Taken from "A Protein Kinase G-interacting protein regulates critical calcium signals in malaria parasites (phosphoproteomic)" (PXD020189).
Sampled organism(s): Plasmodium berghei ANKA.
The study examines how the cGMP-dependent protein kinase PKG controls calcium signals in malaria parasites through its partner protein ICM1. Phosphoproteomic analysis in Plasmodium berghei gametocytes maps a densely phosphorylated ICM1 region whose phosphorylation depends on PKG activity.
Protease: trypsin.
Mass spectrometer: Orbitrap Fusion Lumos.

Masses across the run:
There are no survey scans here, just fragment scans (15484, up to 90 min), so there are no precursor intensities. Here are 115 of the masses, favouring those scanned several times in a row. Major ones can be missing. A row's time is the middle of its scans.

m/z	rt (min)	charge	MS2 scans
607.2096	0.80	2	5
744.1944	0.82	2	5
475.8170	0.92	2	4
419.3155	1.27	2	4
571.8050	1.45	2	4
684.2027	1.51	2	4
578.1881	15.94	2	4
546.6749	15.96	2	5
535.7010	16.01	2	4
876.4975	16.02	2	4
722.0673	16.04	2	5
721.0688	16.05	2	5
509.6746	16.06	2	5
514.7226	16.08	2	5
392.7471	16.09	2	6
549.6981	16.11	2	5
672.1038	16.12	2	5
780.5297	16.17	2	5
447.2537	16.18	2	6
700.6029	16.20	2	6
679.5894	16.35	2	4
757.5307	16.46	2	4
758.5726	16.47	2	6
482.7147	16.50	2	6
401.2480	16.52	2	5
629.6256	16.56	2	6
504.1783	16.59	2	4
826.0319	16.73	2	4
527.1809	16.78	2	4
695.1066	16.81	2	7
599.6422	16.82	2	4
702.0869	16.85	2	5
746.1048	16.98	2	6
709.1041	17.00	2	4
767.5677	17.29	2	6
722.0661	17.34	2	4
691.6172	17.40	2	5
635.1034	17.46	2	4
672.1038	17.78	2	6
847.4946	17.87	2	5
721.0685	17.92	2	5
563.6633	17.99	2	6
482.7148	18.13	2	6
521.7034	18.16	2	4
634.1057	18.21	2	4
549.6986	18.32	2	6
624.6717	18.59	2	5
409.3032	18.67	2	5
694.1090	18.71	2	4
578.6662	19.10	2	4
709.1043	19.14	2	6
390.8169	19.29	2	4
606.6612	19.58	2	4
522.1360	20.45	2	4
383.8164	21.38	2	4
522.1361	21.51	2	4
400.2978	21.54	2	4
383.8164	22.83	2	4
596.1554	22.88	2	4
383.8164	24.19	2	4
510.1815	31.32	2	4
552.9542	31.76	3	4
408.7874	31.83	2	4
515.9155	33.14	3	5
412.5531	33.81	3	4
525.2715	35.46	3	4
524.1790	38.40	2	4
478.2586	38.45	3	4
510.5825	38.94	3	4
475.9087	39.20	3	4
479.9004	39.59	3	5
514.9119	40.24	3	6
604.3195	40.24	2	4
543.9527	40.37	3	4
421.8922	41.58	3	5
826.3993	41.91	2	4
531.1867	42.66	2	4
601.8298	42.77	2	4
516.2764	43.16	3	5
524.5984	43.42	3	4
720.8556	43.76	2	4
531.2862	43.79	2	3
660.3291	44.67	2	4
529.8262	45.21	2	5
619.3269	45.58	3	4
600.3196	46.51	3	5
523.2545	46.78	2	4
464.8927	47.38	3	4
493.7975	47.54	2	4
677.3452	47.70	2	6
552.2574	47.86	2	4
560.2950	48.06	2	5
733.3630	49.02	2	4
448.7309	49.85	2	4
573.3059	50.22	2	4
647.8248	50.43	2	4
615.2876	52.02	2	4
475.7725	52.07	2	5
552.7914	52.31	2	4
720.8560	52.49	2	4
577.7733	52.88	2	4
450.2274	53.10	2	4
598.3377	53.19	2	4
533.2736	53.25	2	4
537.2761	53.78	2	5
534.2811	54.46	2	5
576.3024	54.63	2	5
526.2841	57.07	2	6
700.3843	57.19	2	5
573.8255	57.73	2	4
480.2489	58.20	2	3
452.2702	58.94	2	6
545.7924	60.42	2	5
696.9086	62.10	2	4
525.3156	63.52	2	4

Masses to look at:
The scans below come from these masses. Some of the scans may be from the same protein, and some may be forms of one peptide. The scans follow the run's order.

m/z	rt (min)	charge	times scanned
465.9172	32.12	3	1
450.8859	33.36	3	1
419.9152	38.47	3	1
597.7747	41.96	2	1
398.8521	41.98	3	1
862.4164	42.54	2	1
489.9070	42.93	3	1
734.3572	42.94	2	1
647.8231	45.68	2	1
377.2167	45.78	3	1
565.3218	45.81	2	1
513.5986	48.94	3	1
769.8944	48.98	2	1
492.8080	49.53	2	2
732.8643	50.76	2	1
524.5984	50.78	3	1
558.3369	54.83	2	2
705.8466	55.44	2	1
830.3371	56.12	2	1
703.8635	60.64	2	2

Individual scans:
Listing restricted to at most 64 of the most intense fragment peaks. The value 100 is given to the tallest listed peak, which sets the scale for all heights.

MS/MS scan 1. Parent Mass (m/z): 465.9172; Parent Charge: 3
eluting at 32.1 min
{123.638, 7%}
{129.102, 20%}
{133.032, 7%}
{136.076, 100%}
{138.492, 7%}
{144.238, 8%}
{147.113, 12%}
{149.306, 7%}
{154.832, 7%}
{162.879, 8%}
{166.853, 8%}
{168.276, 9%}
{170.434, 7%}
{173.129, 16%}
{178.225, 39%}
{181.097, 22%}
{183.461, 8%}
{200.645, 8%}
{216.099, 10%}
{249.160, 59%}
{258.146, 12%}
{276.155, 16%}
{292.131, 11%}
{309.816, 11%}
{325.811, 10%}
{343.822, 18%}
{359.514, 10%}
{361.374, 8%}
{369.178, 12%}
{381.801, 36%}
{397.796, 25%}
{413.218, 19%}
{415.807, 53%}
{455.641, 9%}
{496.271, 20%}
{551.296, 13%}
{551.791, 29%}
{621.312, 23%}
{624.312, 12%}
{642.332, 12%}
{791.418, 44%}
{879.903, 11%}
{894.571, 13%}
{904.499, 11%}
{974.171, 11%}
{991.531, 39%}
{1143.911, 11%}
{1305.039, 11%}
Proposed peptide: IYQSIGLHAHEK
Posterior probability: 99%
Source protein: Erythrocyte membrane-associated antigen, putative (PBANKA_0801200, A0A509AI48)
Peak identities: immonium Y 136.08; a2 249.16; y7 791.42; y9 991.53; b10-H2O^2 551.79; y5 621.31; y9^2 496.27; y1-H2O 129.10; y3 413.22; y2 276.16; y10-H2O^2 551.30; y2-H2O 258.15; y1 147.11; y8 904.50; internal YQ 292.13; internal QS 216.10

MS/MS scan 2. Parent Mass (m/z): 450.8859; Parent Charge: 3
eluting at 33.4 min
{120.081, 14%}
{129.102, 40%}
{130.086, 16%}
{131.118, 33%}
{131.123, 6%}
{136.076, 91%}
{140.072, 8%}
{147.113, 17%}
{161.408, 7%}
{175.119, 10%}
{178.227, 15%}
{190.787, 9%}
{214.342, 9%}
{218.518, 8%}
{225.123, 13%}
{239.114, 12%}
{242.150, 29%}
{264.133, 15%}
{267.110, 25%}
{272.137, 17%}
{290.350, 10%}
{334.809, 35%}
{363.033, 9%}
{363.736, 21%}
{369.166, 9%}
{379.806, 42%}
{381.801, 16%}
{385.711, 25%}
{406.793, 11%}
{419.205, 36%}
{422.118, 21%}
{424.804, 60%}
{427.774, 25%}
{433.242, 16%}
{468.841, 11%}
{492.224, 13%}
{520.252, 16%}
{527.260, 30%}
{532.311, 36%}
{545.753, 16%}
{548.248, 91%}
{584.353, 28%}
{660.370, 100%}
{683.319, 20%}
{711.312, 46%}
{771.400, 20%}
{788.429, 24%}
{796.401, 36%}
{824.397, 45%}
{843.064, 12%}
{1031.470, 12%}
Proposed peptide: RDFEYLHENK
Posterior probability: 99%
Source protein: Erythrocyte membrane-associated antigen, putative (PBANKA_0801200, A0A509AI48)
Peak identities: b4 548.25; immonium Y 136.08; b5 711.31; b6 824.40; y1-H2O 129.10; b3 419.21; a6 796.40; y4 527.26; a5 683.32; y1 147.11; b2 272.14; y1-NH3 130.09; b8^2 545.75; a4 520.25; y4^2 264.13; immonium F 120.08

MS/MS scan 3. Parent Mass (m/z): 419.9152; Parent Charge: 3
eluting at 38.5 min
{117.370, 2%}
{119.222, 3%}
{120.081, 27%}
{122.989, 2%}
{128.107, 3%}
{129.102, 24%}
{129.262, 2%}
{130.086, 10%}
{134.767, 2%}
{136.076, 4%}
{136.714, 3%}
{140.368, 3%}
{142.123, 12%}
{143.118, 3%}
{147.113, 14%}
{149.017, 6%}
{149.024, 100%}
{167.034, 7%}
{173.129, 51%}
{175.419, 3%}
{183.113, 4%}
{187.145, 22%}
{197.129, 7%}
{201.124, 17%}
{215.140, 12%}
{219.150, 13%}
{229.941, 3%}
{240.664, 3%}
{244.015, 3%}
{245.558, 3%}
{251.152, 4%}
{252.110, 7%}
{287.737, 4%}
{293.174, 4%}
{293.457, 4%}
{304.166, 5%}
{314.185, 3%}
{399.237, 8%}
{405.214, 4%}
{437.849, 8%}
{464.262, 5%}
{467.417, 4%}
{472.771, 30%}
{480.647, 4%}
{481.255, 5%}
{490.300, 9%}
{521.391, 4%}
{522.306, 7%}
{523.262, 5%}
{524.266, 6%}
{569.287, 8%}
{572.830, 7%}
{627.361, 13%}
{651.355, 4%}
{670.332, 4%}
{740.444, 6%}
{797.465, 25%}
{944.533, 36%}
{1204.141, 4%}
Proposed peptide: ITVFGLHNTKK
Posterior probability: 99%
Source protein: Erythrocyte membrane-associated antigen, putative (PBANKA_0801200, A0A509AI48)
Peak identities: y8 944.53; y8^2 472.77; immonium F 120.08; y7 797.47; y1-H2O 129.10; a2 187.15; y1 147.11; y5 627.36; b2 215.14; y1-NH3 130.09; y4 490.30; y7^2 399.24; y9^2 522.31; b2-H2O 197.13; y10^2 572.83; y6 740.44; internal HNTK 481.26; internal VFG 304.17; y8-NH3^2 464.26; internal TVFG 405.21; y5^2 314.19

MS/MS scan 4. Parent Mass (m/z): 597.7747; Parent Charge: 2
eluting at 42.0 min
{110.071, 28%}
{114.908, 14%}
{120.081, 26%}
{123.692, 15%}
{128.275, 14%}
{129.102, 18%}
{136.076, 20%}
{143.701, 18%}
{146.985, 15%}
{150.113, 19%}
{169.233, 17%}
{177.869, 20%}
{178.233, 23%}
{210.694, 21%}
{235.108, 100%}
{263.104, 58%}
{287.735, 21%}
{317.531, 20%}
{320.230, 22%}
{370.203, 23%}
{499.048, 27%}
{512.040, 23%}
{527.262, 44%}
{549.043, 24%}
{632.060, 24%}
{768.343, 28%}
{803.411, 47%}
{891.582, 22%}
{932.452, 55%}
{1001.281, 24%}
Proposed peptide: DFEYLHENK
Posterior probability: 90%
Source protein: Erythrocyte membrane-associated antigen, putative (PBANKA_0801200, A0A509AI48)
Peak identities: a2 235.11; b2 263.10; y7 932.45; y6 803.41; y4 527.26; immonium H 110.07; immonium F 120.08; immonium Y 136.08; y1-H2O 129.10

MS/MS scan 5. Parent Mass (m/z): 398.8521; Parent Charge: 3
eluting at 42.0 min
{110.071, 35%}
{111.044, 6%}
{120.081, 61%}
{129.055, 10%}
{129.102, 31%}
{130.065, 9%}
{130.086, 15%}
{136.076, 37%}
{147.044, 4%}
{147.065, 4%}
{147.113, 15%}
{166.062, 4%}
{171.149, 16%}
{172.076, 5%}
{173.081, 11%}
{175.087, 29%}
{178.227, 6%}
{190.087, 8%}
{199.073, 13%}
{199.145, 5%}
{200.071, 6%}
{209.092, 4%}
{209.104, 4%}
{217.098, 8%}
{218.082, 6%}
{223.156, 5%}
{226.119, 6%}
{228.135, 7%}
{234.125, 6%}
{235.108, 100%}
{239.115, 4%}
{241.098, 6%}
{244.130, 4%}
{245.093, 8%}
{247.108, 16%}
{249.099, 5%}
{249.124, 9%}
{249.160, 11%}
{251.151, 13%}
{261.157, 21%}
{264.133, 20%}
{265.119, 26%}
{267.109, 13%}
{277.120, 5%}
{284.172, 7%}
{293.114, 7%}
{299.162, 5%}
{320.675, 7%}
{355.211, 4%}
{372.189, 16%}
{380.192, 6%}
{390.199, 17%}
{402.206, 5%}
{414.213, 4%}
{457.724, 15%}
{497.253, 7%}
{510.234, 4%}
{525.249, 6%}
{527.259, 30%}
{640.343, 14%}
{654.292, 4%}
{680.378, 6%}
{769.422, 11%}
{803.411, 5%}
Relative to scan 2, the neutral mass is about 156.10 Da lighter. Recurring here: that scan's y1, y4 and y4^2.
Proposed peptide: DFEYLHENK
Posterior probability: 99%
Source protein: Erythrocyte membrane-associated antigen, putative (PBANKA_0801200, A0A509AI48)
Peak identities: a2 235.11; immonium F 120.08; immonium Y 136.08; immonium H 110.07; y1-H2O 129.10; y4 527.26; internal EY-CO 265.12; y2 261.16; y4^2 264.13; y3 390.20; y3-H2O 372.19; y7-H2O^2 457.72; y1 147.11; y1-NH3 130.09; y5 640.34; internal HE 267.11; internal LH 251.15; internal FE-CO 249.12; b2-H2O 245.09; y5^2 320.68; internal EY 293.11; internal LHE 380.19; y6 803.41; internal FE 277.12; y6^2 402.21; internal HE-H2O 249.10; internal LH-CO 223.16; internal HE-CO 239.12; y2-NH3 244.13; internal YLH 414.21; y4-NH3 510.23

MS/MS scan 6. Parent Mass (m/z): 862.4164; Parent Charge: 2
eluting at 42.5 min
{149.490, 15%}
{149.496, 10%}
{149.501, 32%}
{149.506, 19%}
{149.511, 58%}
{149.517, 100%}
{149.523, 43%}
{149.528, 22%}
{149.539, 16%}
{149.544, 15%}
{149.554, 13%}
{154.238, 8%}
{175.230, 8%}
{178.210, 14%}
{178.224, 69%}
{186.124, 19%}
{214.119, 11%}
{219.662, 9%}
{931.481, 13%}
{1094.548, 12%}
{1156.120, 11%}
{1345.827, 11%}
Proposed peptide: NVNTNSYNNENSLIK
Posterior probability: 60%
Source protein: Erythrocyte membrane-associated antigen, putative (PBANKA_0801200, A0A509AI48), if the peptide is right
Peak identities: a2 186.12; y8 931.48; y9 1094.55; b2 214.12

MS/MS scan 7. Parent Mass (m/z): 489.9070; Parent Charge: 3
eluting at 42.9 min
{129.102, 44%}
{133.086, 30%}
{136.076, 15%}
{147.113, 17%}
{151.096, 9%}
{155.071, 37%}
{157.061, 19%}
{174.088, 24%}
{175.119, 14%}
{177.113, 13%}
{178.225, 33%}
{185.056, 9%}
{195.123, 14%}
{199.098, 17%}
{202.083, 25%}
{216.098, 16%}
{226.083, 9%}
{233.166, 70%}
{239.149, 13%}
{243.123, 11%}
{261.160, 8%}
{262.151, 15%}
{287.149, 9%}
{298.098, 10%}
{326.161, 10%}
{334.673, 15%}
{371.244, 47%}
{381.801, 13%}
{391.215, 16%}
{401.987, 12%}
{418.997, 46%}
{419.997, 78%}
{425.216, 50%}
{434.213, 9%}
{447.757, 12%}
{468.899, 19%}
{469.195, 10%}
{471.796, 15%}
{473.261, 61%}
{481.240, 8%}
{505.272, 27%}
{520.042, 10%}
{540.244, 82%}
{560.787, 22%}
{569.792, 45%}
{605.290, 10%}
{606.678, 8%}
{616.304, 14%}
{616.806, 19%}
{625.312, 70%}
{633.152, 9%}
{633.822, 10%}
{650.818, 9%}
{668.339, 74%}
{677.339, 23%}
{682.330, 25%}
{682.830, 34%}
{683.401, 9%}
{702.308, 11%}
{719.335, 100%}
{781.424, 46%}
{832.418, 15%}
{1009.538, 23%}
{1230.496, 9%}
Proposed peptide: NSQEDILKDYSR
Posterior probability: 99%
Source protein: Erythrocyte membrane-associated antigen, putative (PBANKA_0801200, A0A509AI48)
Peak identities: y4 540.24; y5 668.34; y10-NH3^2 625.31; y3 425.22; y6 781.42; y9^2 569.79; y8^2 505.27; b2 202.08; a2 174.09; y8 1009.54; y11^2 677.34; y9-H2O^2 560.79; y6^2 391.22; y2 262.15; immonium Y 136.08; y5^2 334.67; y1 175.12; y7^2 447.76; y10^2 633.82; y5-NH3^2 326.16; b2-NH3 185.06

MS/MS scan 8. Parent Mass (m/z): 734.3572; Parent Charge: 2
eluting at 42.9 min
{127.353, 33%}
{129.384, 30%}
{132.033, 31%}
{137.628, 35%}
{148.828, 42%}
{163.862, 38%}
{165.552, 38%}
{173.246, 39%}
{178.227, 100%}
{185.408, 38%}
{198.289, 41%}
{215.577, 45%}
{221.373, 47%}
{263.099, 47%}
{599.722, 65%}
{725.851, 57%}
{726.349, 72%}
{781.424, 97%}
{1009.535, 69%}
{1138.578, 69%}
Proposed peptide: NSQEDILKDYSR
Posterior probability: 90%
Source protein: Erythrocyte membrane-associated antigen, putative (PBANKA_0801200, A0A509AI48)
Peak identities: y6 781.42; p-NH3^2 M+1 726.35; y9 1138.58; y8 1009.54; p-NH3^2 725.85

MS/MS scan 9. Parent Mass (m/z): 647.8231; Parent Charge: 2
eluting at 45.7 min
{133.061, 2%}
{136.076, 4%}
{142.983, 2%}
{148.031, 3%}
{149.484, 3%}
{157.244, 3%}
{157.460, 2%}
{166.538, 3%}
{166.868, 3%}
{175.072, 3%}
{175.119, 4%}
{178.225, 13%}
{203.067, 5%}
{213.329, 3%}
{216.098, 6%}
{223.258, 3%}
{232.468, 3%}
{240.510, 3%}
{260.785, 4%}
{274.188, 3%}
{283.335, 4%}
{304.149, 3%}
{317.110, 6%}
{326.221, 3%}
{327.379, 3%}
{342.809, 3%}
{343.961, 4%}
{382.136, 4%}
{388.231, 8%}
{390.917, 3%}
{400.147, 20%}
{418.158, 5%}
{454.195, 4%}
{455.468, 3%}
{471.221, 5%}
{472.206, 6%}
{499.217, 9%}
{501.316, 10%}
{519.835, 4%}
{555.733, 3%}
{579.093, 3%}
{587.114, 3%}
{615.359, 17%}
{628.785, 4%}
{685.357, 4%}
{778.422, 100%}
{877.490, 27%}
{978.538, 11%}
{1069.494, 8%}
Proposed peptide: SDNTVYNINVR
Posterior probability: 99%
Source protein: Erythrocyte membrane-associated antigen, putative (PBANKA_0801200, A0A509AI48)
Peak identities: y6 778.42; y7 877.49; b4-H2O 400.15; y5 615.36; y8 978.54; y4 501.32; b5-H2O 499.22; y3 388.23; internal NT 216.10; b3 317.11; b4 418.16; b2 203.07; immonium Y 136.08; y1 175.12; a2 175.07; y2 274.19

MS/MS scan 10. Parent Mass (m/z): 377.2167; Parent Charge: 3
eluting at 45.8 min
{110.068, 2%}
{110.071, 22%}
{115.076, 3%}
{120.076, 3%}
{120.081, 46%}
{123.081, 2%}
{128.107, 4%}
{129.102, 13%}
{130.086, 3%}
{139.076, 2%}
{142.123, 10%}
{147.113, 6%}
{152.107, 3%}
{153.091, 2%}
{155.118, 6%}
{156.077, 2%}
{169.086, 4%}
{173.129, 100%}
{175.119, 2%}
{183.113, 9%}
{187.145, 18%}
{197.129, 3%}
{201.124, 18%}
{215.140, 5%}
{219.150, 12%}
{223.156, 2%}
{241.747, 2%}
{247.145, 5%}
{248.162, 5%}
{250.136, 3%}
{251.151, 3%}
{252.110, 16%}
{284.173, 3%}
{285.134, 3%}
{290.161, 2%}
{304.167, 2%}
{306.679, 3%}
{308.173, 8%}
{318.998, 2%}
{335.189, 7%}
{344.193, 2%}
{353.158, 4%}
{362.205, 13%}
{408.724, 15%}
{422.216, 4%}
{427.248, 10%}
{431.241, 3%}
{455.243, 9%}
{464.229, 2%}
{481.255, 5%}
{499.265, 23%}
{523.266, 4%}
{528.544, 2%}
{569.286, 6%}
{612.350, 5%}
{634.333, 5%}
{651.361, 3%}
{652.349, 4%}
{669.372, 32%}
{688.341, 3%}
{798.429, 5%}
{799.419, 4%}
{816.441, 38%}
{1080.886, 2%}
Against scan 3, the neutral mass is about 128.10 Da lighter. Recurring here: that scan's b2 and y1. Shifted by that mass, divided by the ion's charge: that scan's y4 to 362.21 (y3 here), y5 to 499.27 (y4 here), y5^2 to 250.14 (y4^2 here), y6 to 612.35 (y5 here), y7 to 669.37 (y6 here).
Proposed peptide: ITVFGLHNTK
Posterior probability: 99%
Source protein: Erythrocyte membrane-associated antigen, putative (PBANKA_0801200, A0A509AI48)
Peak identities: internal TV-CO 173.13; immonium F 120.08; y7 816.44; y6 669.37; y4 499.27; immonium H 110.07; internal TV 201.12; a2 187.15; internal HN 252.11; y7^2 408.72; y3 362.21; y1-H2O 129.10; internal VF-CO 219.15; internal FGLH 455.24; internal TV-H2O 183.11; internal GLH 308.17; y6^2 335.19; y1 147.11; b2 215.14; y2 248.16; internal VF 247.15; y7-H2O 798.43; y4-H2O 481.26; y5 612.35; y7-NH3 799.42; internal HNT 353.16; y6-NH3 652.35; internal GLHN 422.22; b2-H2O 197.13; y6-H2O 651.36; internal LH 251.15; y1-NH3 130.09; y5^2 306.68; y4^2 250.14; internal VFG 304.17; internal LH-CO 223.16; y3-H2O 344.19

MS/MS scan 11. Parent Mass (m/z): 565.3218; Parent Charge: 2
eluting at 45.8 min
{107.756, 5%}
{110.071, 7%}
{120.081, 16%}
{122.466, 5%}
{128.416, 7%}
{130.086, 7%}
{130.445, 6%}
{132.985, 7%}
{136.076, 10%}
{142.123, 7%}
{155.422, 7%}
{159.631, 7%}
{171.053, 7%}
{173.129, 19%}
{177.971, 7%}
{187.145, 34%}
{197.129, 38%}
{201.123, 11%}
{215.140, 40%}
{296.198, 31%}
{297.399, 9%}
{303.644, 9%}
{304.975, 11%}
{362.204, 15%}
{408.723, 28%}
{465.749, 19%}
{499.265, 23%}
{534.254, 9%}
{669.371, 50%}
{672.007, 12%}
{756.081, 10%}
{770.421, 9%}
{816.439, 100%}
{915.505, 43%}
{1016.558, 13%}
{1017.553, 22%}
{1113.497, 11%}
The same neutral mass as scan 10, in a different charge state and at about the same time. Shared peaks include scan 10's b2, y3, y4, y6, y7 and y7^2.
Proposed peptide: ITVFGLHNTK
Posterior probability: 99%
Source protein: Erythrocyte membrane-associated antigen, putative (PBANKA_0801200, A0A509AI48)
Peak identities: y7 816.44; y6 669.37; y8 915.51; b2 215.14; b2-H2O 197.13; a2 187.15; b3-H2O 296.20; y7^2 408.72; y4 499.27; internal TV-CO 173.13; immonium F 120.08; y3 362.20; y9 1016.56; internal TV 201.12; y1-NH3 130.09; immonium H 110.07

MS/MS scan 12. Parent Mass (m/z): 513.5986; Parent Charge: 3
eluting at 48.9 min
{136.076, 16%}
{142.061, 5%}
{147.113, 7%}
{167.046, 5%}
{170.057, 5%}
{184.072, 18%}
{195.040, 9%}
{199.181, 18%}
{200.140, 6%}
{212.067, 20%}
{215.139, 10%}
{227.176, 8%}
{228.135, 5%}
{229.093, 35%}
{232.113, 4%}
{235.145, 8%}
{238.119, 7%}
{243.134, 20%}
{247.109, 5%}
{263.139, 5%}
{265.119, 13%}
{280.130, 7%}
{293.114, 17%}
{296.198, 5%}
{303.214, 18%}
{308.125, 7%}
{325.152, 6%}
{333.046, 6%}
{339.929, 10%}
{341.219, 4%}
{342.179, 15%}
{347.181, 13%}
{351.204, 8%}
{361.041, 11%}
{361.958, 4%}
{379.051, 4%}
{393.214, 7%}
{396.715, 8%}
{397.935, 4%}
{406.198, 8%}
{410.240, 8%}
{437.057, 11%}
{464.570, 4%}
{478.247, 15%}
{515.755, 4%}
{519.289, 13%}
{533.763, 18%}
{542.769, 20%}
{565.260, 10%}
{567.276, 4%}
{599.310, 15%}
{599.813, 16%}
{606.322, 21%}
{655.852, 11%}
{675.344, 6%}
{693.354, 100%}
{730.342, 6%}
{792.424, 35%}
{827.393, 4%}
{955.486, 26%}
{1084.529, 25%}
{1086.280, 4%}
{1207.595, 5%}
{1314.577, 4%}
Proposed peptide: NNLIEYVSSTDRK
Posterior probability: 99%
Source protein: Erythrocyte membrane-associated antigen, putative (PBANKA_0801200, A0A509AI48)
Peak identities: y6 693.35; y7 792.42; b2 229.09; y8 955.49; y9 1084.53; y5 606.32; internal IE 243.13; b2-NH3 212.07; y9^2 542.77; y9-H2O^2 533.76; y2 303.21; internal LI-CO 199.18; internal EY 293.11; immonium Y 136.08; y10^2 M+1 599.81; b3 342.18; y8^2 478.25; y10^2 599.31; y6^2 347.18; internal EY-CO 265.12; y4 519.29; y11^2 655.85; internal IE-CO 215.14; internal YV-CO 235.15; internal IEY 406.20; internal LI 227.18; y7^2 396.72; y1 147.11; b3-NH3 325.15; y6-H2O 675.34; b6-NH3 730.34; internal NL-CO 200.14; internal NL 228.14; internal YV 263.14; b5-NH3 567.28; internal NLI 341.22

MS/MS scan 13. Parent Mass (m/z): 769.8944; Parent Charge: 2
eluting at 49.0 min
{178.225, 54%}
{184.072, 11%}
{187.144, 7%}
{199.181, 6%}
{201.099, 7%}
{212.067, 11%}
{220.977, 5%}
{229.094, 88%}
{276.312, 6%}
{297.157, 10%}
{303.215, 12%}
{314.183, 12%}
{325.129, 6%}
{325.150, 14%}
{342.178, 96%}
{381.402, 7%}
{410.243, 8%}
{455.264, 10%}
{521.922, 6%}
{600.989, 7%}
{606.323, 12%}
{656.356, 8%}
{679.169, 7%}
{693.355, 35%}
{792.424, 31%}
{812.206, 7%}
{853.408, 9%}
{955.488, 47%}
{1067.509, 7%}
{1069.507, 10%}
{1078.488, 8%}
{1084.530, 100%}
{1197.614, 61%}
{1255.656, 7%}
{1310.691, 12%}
Same neutral mass as scan 12, at another charge and at about the same time. Shared peaks include scan 12's b2, b3, y2, y5, y6, y7, y8 and y9.
Proposed peptide: NNLIEYVSSTDRK
Posterior probability: 99%
Source protein: Erythrocyte membrane-associated antigen, putative (PBANKA_0801200, A0A509AI48)
Peak identities: y9 1084.53; b3 342.18; b2 229.09; y10 1197.61; y8 955.49; y6 693.36; y7 792.42; b3-NH3 325.15; y2 303.22; a3 314.18; y5 606.32; y11 1310.69; b2-NH3 212.07; b4 455.26; a2 201.10; y9-NH3 1067.51

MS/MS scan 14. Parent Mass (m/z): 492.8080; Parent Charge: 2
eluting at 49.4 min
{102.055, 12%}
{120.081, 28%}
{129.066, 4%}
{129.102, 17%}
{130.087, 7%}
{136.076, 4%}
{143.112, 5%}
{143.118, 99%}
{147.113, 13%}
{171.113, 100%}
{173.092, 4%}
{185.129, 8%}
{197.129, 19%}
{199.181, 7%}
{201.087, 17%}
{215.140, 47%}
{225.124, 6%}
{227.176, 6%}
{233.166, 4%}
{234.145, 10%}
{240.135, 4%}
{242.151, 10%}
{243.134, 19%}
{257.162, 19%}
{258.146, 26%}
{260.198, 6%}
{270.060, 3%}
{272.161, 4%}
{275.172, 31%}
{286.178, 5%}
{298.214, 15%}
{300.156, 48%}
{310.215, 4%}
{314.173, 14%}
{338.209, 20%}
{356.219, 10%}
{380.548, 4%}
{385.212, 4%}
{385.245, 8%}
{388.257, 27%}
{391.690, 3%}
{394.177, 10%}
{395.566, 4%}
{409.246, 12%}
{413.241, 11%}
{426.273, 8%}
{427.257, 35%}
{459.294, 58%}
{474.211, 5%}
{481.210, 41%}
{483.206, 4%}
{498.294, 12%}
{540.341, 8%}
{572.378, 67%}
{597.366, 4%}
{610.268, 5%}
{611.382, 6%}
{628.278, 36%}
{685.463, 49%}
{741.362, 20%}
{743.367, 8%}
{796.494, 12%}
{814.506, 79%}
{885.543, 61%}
Proposed peptide: VAEIIAIQK
Posterior probability: 99%
Source protein: Erythrocyte membrane-associated antigen, putative (PBANKA_0801200, A0A509AI48)
Peak identities: b2 171.11; a2 143.12; y7 814.51; y5 572.38; y8 885.54; y4 459.29; y6 685.46; b3 300.16; internal AEII 427.26; y2 275.17; y3 388.26; y2-NH3 258.15; y2-H2O 257.16; y1-H2O 129.10; internal AE 201.09; internal IIA 298.21; internal AEI 314.17; y1 147.11; y7-H2O 796.49; immonium E 102.06; b4 413.24; internal IQ 242.15; internal IA 185.13; internal IAIQ 426.27; a4 385.25; internal II-CO 199.18; y1-NH3 130.09; internal II 227.18; internal AE-CO 173.09; b6 597.37; a3 272.16
Probable co-eluting peptide: ELLFSC[Carbamidomethyl]SK/2 at m/z 492.25, with y2 234.15; b2 243.13; b3 356.22; y3 394.18; y4 481.21; y5 628.28; y6 741.36

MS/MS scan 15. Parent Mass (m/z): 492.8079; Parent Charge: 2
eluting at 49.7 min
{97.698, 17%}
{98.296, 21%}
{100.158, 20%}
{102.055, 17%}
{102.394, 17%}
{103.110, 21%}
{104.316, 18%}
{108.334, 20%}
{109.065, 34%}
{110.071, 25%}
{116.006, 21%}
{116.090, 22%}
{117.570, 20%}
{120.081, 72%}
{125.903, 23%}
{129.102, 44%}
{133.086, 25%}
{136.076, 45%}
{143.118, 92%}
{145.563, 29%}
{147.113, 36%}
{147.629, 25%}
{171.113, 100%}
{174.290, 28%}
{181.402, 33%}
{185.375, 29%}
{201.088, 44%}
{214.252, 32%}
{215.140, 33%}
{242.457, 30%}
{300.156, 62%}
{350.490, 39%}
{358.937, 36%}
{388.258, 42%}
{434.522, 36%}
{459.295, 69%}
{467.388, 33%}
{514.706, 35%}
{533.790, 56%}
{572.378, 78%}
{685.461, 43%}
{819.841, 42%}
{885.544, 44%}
Same precursor as scan 14 and at about the same time. Recurring here: that scan's b2, b3, y1, y3, y4, y5, y6 and y8.
Proposed peptide: VAEIIAIQK
Posterior probability: 99%
Source protein: Erythrocyte membrane-associated antigen, putative (PBANKA_0801200, A0A509AI48)
Peak identities: b2 171.11; a2 143.12; y5 572.38; y4 459.30; b3 300.16; y1-H2O 129.10; y8 885.54; y6 685.46; y3 388.26; y1 147.11; immonium E 102.06

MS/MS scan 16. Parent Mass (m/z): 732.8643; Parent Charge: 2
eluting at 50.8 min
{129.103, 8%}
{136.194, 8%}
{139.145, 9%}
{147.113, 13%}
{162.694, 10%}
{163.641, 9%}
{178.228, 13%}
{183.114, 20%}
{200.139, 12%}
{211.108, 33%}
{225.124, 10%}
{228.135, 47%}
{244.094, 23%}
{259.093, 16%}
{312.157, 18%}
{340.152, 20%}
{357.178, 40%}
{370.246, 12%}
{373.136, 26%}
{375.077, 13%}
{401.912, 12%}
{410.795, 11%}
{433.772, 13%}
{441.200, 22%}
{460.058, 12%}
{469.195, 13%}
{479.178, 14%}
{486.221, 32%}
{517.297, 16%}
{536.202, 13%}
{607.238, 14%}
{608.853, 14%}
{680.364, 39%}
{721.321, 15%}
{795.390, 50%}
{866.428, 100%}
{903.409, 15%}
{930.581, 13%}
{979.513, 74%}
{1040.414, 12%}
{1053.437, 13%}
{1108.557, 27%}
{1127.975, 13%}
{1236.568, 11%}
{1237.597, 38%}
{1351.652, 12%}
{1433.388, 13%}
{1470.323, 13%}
Proposed peptide: LNEEIADYEQIK
Posterior probability: 99%
Source protein: Erythrocyte membrane-associated antigen, putative (PBANKA_0801200, A0A509AI48)
Peak identities: y7 866.43; y8 979.51; y6 795.39; b2 228.14; b3 357.18; y5 680.36; y10 1237.60; b2-NH3 211.11; b4 486.22; y9 1108.56; internal NEE 373.14; internal NE 244.09; b3-NH3 340.15; internal EE 259.09; y4 517.30; internal ADYE 479.18; internal DYEQ 536.20; y1 147.11; b4-NH3 469.20; y3-H2O 370.25; y11 1351.65; a2 200.14; y1-H2O 129.10

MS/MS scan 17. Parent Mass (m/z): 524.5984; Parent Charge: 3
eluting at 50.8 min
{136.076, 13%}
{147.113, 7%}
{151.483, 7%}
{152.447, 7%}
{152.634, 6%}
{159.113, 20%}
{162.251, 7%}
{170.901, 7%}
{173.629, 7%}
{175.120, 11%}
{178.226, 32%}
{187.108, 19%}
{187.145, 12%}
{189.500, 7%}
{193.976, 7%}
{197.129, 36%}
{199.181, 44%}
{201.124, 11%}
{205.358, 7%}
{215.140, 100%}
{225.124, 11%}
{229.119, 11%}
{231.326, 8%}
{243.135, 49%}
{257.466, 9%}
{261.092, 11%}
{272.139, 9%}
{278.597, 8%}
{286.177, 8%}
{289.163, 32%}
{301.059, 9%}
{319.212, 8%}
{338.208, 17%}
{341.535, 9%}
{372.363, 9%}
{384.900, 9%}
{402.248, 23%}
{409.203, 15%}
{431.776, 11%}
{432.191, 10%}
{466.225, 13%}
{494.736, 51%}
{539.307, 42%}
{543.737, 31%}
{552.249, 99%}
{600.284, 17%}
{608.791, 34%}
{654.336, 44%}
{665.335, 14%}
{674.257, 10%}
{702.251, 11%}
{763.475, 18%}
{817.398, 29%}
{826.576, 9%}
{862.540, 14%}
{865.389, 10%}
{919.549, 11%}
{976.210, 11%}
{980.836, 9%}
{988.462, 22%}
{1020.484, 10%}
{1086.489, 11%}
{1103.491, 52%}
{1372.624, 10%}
Proposed peptide: ELLIDGNYDHINR
Posterior probability: 99%
Source protein: Erythrocyte membrane-associated antigen, putative (PBANKA_0801200, A0A509AI48)
Peak identities: a2 215.14; y9^2 552.25; y9 1103.49; y8^2 494.74; b2 243.14; y5 654.34; y4 539.31; y10^2 608.79; y2 289.16; y9-NH3^2 543.74; y6 817.40; y3 402.25; y8 988.46; y10-NH3^2 600.28; b3-H2O 338.21; y6^2 409.20; y11^2 665.34; y7^2 466.23; immonium Y 136.08; internal ID-CO 201.12; internal ID 229.12; y1 175.12; b2-H2O 225.12; y2-NH3 272.14

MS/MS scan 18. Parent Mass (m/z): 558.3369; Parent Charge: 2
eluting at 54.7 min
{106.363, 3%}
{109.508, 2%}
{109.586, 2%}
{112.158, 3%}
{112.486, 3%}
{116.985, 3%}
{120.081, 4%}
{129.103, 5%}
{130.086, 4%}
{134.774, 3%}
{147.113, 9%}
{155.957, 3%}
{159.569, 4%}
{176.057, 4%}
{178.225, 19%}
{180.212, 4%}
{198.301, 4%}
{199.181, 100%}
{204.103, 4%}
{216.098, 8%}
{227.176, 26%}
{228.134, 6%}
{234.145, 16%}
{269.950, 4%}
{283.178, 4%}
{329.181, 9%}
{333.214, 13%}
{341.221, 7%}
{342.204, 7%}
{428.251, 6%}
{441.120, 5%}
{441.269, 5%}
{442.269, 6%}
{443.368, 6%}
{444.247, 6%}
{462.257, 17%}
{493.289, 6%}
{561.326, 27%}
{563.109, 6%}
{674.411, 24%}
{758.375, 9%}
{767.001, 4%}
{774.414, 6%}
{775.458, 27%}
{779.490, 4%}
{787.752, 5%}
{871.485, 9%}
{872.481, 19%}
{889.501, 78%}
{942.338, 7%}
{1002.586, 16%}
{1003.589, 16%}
Proposed peptide: LLNTLVEVSK
Posterior probability: 99%
Source protein: Erythrocyte membrane-associated antigen, putative (PBANKA_0801200, A0A509AI48)
Peak identities: a2 199.18; y8 889.50; y5 561.33; y7 775.46; b2 227.18; y6 674.41; y8-NH3 872.48; y4 462.26; y2 234.15; y9 M+1 1003.59; y9 1002.59; y3 333.21; internal LNT 329.18; y8-H2O 871.49; y1 147.11; internal NT 216.10; internal LVE 342.20; b3 341.22; internal NTLV 428.25; b4 442.27; y4-H2O 444.25; internal LN 228.13; y1-H2O 129.10; internal LVEV 441.27; y1-NH3 130.09

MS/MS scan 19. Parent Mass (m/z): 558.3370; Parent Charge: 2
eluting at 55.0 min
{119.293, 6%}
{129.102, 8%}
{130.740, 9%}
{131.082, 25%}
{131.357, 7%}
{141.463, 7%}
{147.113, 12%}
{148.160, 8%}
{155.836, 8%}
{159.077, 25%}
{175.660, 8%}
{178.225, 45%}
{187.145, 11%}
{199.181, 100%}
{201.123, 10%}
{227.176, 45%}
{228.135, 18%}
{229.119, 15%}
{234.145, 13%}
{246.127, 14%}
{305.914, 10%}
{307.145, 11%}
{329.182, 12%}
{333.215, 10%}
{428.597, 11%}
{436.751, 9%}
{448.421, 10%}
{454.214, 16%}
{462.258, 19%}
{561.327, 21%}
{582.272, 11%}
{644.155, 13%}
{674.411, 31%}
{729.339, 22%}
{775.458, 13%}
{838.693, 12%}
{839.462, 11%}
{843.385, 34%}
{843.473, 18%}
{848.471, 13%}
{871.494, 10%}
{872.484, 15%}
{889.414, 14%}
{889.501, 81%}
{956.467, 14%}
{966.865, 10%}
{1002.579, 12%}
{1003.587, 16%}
The same precursor as scan 18 and at about the same time. Shared peaks include that scan's y2, y3, y4, y5, y6, y7, y8 and y9.
Proposed peptide: LLNTLVEVSK
Posterior probability: 99%
Source protein: Erythrocyte membrane-associated antigen, putative (PBANKA_0801200, A0A509AI48)
Peak identities: a2 199.18; y8 889.50; b2 227.18; y6 674.41; y5 561.33; y4 462.26; internal LN 228.14; y8-NH3 872.48; internal VE 229.12; y7 775.46; y2 234.15; y1 147.11; y9 1002.58; internal LNT 329.18; y3 333.22; y8-H2O 871.49; internal VE-CO 201.12; y1-H2O 129.10

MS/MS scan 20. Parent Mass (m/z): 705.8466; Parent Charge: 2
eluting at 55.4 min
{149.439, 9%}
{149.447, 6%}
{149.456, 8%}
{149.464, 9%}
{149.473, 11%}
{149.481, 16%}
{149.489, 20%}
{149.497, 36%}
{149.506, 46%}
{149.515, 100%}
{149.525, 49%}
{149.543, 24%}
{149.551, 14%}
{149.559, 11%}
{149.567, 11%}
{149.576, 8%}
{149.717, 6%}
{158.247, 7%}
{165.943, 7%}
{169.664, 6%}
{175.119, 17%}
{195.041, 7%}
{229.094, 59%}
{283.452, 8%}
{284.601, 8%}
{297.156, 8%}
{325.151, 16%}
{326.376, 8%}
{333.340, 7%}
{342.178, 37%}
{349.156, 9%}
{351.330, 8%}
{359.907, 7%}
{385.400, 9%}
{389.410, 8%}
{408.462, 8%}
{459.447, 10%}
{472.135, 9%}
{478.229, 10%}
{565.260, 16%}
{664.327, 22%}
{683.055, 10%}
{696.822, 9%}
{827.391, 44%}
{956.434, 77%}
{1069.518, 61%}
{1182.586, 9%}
Relative to scan 12, this peptide measures about 128.10 Da lighter. The peaks in common include that scan's b2 and b3. Moved by the same mass: scan 12's y2 to 175.12 (y1 here), y5 to 478.23 (y4 here), y6 to 565.26 (y5 here), y7 to 664.33 (y6 here), y8 to 827.39 (y7 here).
Proposed peptide: NNLIEYVSSTDR
Posterior probability: 99%
Source protein: Erythrocyte membrane-associated antigen, putative (PBANKA_0801200, A0A509AI48)
Peak identities: y8 956.43; y9 1069.52; b2 229.09; y7 827.39; b3 342.18; y6 664.33; y1 175.12; b3-NH3 325.15; y5 565.26; y4 478.23

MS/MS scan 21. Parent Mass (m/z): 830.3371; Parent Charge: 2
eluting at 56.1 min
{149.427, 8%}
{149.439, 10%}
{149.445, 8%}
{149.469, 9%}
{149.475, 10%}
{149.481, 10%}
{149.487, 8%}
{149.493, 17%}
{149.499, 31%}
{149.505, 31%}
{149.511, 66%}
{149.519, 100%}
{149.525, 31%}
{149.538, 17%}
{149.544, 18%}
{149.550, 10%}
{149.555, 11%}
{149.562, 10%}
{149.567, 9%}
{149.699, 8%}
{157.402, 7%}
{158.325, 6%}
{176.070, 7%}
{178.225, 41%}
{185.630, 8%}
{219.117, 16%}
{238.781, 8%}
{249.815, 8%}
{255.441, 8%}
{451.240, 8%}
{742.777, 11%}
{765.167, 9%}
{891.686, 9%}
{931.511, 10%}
Proposed peptide: none found

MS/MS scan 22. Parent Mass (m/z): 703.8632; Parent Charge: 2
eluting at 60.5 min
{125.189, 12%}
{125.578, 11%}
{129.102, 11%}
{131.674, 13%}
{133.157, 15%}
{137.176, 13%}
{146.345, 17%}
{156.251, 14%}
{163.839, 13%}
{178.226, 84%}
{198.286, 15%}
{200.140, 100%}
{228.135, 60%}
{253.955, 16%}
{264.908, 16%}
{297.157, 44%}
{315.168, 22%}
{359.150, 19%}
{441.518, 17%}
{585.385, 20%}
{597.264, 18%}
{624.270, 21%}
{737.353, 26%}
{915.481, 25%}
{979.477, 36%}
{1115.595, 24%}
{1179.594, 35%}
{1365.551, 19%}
Proposed peptide: NISLLELDQM[Oxidation]SK
Posterior probability: 90%
Source protein: Erythrocyte membrane-associated antigen, putative (PBANKA_0801200, A0A509AI48)
Peak identities: a2 200.14; b2 228.14; b3-H2O 297.16; y8 979.48; y10 1179.59; y6 737.35; y8-CH4SO 915.48; y10-CH4SO 1115.60; b3 315.17; y5 624.27; y1-H2O 129.10

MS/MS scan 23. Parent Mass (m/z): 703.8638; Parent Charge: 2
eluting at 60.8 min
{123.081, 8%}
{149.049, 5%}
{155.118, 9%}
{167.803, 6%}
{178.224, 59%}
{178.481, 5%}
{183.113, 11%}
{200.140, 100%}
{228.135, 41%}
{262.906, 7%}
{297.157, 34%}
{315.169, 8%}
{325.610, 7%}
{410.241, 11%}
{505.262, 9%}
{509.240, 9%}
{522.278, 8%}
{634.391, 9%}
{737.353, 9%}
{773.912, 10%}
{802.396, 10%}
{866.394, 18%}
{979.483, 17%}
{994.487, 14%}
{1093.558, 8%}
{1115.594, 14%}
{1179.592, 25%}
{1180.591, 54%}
The same precursor as scan 22 and at about the same time. Shared peaks include scan 22's b2, b3, y6, y8 and y10.
Proposed peptide: NISLLELDQM[Oxidation]SK
Posterior probability: 99%
Source protein: Erythrocyte membrane-associated antigen, putative (PBANKA_0801200, A0A509AI48)
Peak identities: a2 200.14; b2 228.14; b3-H2O 297.16; y10 1179.59; y7 866.39; y8 979.48; y10-CH4SO 1115.59; b4-H2O 410.24; y7-CH4SO 802.40; y6 737.35; y4 509.24; b3 315.17
Probable co-eluting peptide: NISVDNLFTQEK/2 at m/z 704.36, with y4 505.26; y8 994.49; y9 1093.56; y10 1180.59

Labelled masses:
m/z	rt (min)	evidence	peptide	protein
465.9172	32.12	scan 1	IYQSIGLHAHEK	Erythrocyte membrane-associated antigen, putative (A0A509AI48)
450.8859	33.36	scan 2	RDFEYLHENK	Erythrocyte membrane-associated antigen, putative (A0A509AI48)
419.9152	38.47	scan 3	ITVFGLHNTKK	Erythrocyte membrane-associated antigen, putative (A0A509AI48)
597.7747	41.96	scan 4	DFEYLHENK	Erythrocyte membrane-associated antigen, putative (A0A509AI48)
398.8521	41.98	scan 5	DFEYLHENK	Erythrocyte membrane-associated antigen, putative (A0A509AI48)
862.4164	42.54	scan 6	NVNTNSYNNENSLIK (uncertain)	Erythrocyte membrane-associated antigen, putative (A0A509AI48), if the peptide is right
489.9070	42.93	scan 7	NSQEDILKDYSR	Erythrocyte membrane-associated antigen, putative (A0A509AI48)
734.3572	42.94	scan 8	NSQEDILKDYSR	Erythrocyte membrane-associated antigen, putative (A0A509AI48)
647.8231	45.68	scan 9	SDNTVYNINVR	Erythrocyte membrane-associated antigen, putative (A0A509AI48)
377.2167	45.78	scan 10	ITVFGLHNTK	Erythrocyte membrane-associated antigen, putative (A0A509AI48)
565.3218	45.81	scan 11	ITVFGLHNTK	Erythrocyte membrane-associated antigen, putative (A0A509AI48)
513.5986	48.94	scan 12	NNLIEYVSSTDRK	Erythrocyte membrane-associated antigen, putative (A0A509AI48)
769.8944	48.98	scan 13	NNLIEYVSSTDRK	Erythrocyte membrane-associated antigen, putative (A0A509AI48)
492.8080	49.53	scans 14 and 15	VAEIIAIQK	Erythrocyte membrane-associated antigen, putative (A0A509AI48)
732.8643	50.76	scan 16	LNEEIADYEQIK	Erythrocyte membrane-associated antigen, putative (A0A509AI48)
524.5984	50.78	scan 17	ELLIDGNYDHINR	Erythrocyte membrane-associated antigen, putative (A0A509AI48)
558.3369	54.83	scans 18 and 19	LLNTLVEVSK	Erythrocyte membrane-associated antigen, putative (A0A509AI48)
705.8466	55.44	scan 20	NNLIEYVSSTDR	Erythrocyte membrane-associated antigen, putative (A0A509AI48)
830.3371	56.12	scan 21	unassigned	-
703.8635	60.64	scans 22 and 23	NISLLELDQM[Oxidation]SK	Erythrocyte membrane-associated antigen, putative (A0A509AI48)

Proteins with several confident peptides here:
- Scans 1, 2, 3, 4, 5, 7, 8, 9, 10, 11, 12, 13, 14, 15, 16, 17, 18, 19, 20, 22 and 23: 14 peptides of Erythrocyte membrane-associated antigen, putative (PBANKA_0801200, A0A509AI48). These scans cover residues 689-699, 715-726, 764-784, 1042-1054, 1096-1118, 1293-1302, 1369-1379, 1458-1469 and 1480-1491 of its 2037 residues. Scan 6 may belong here too.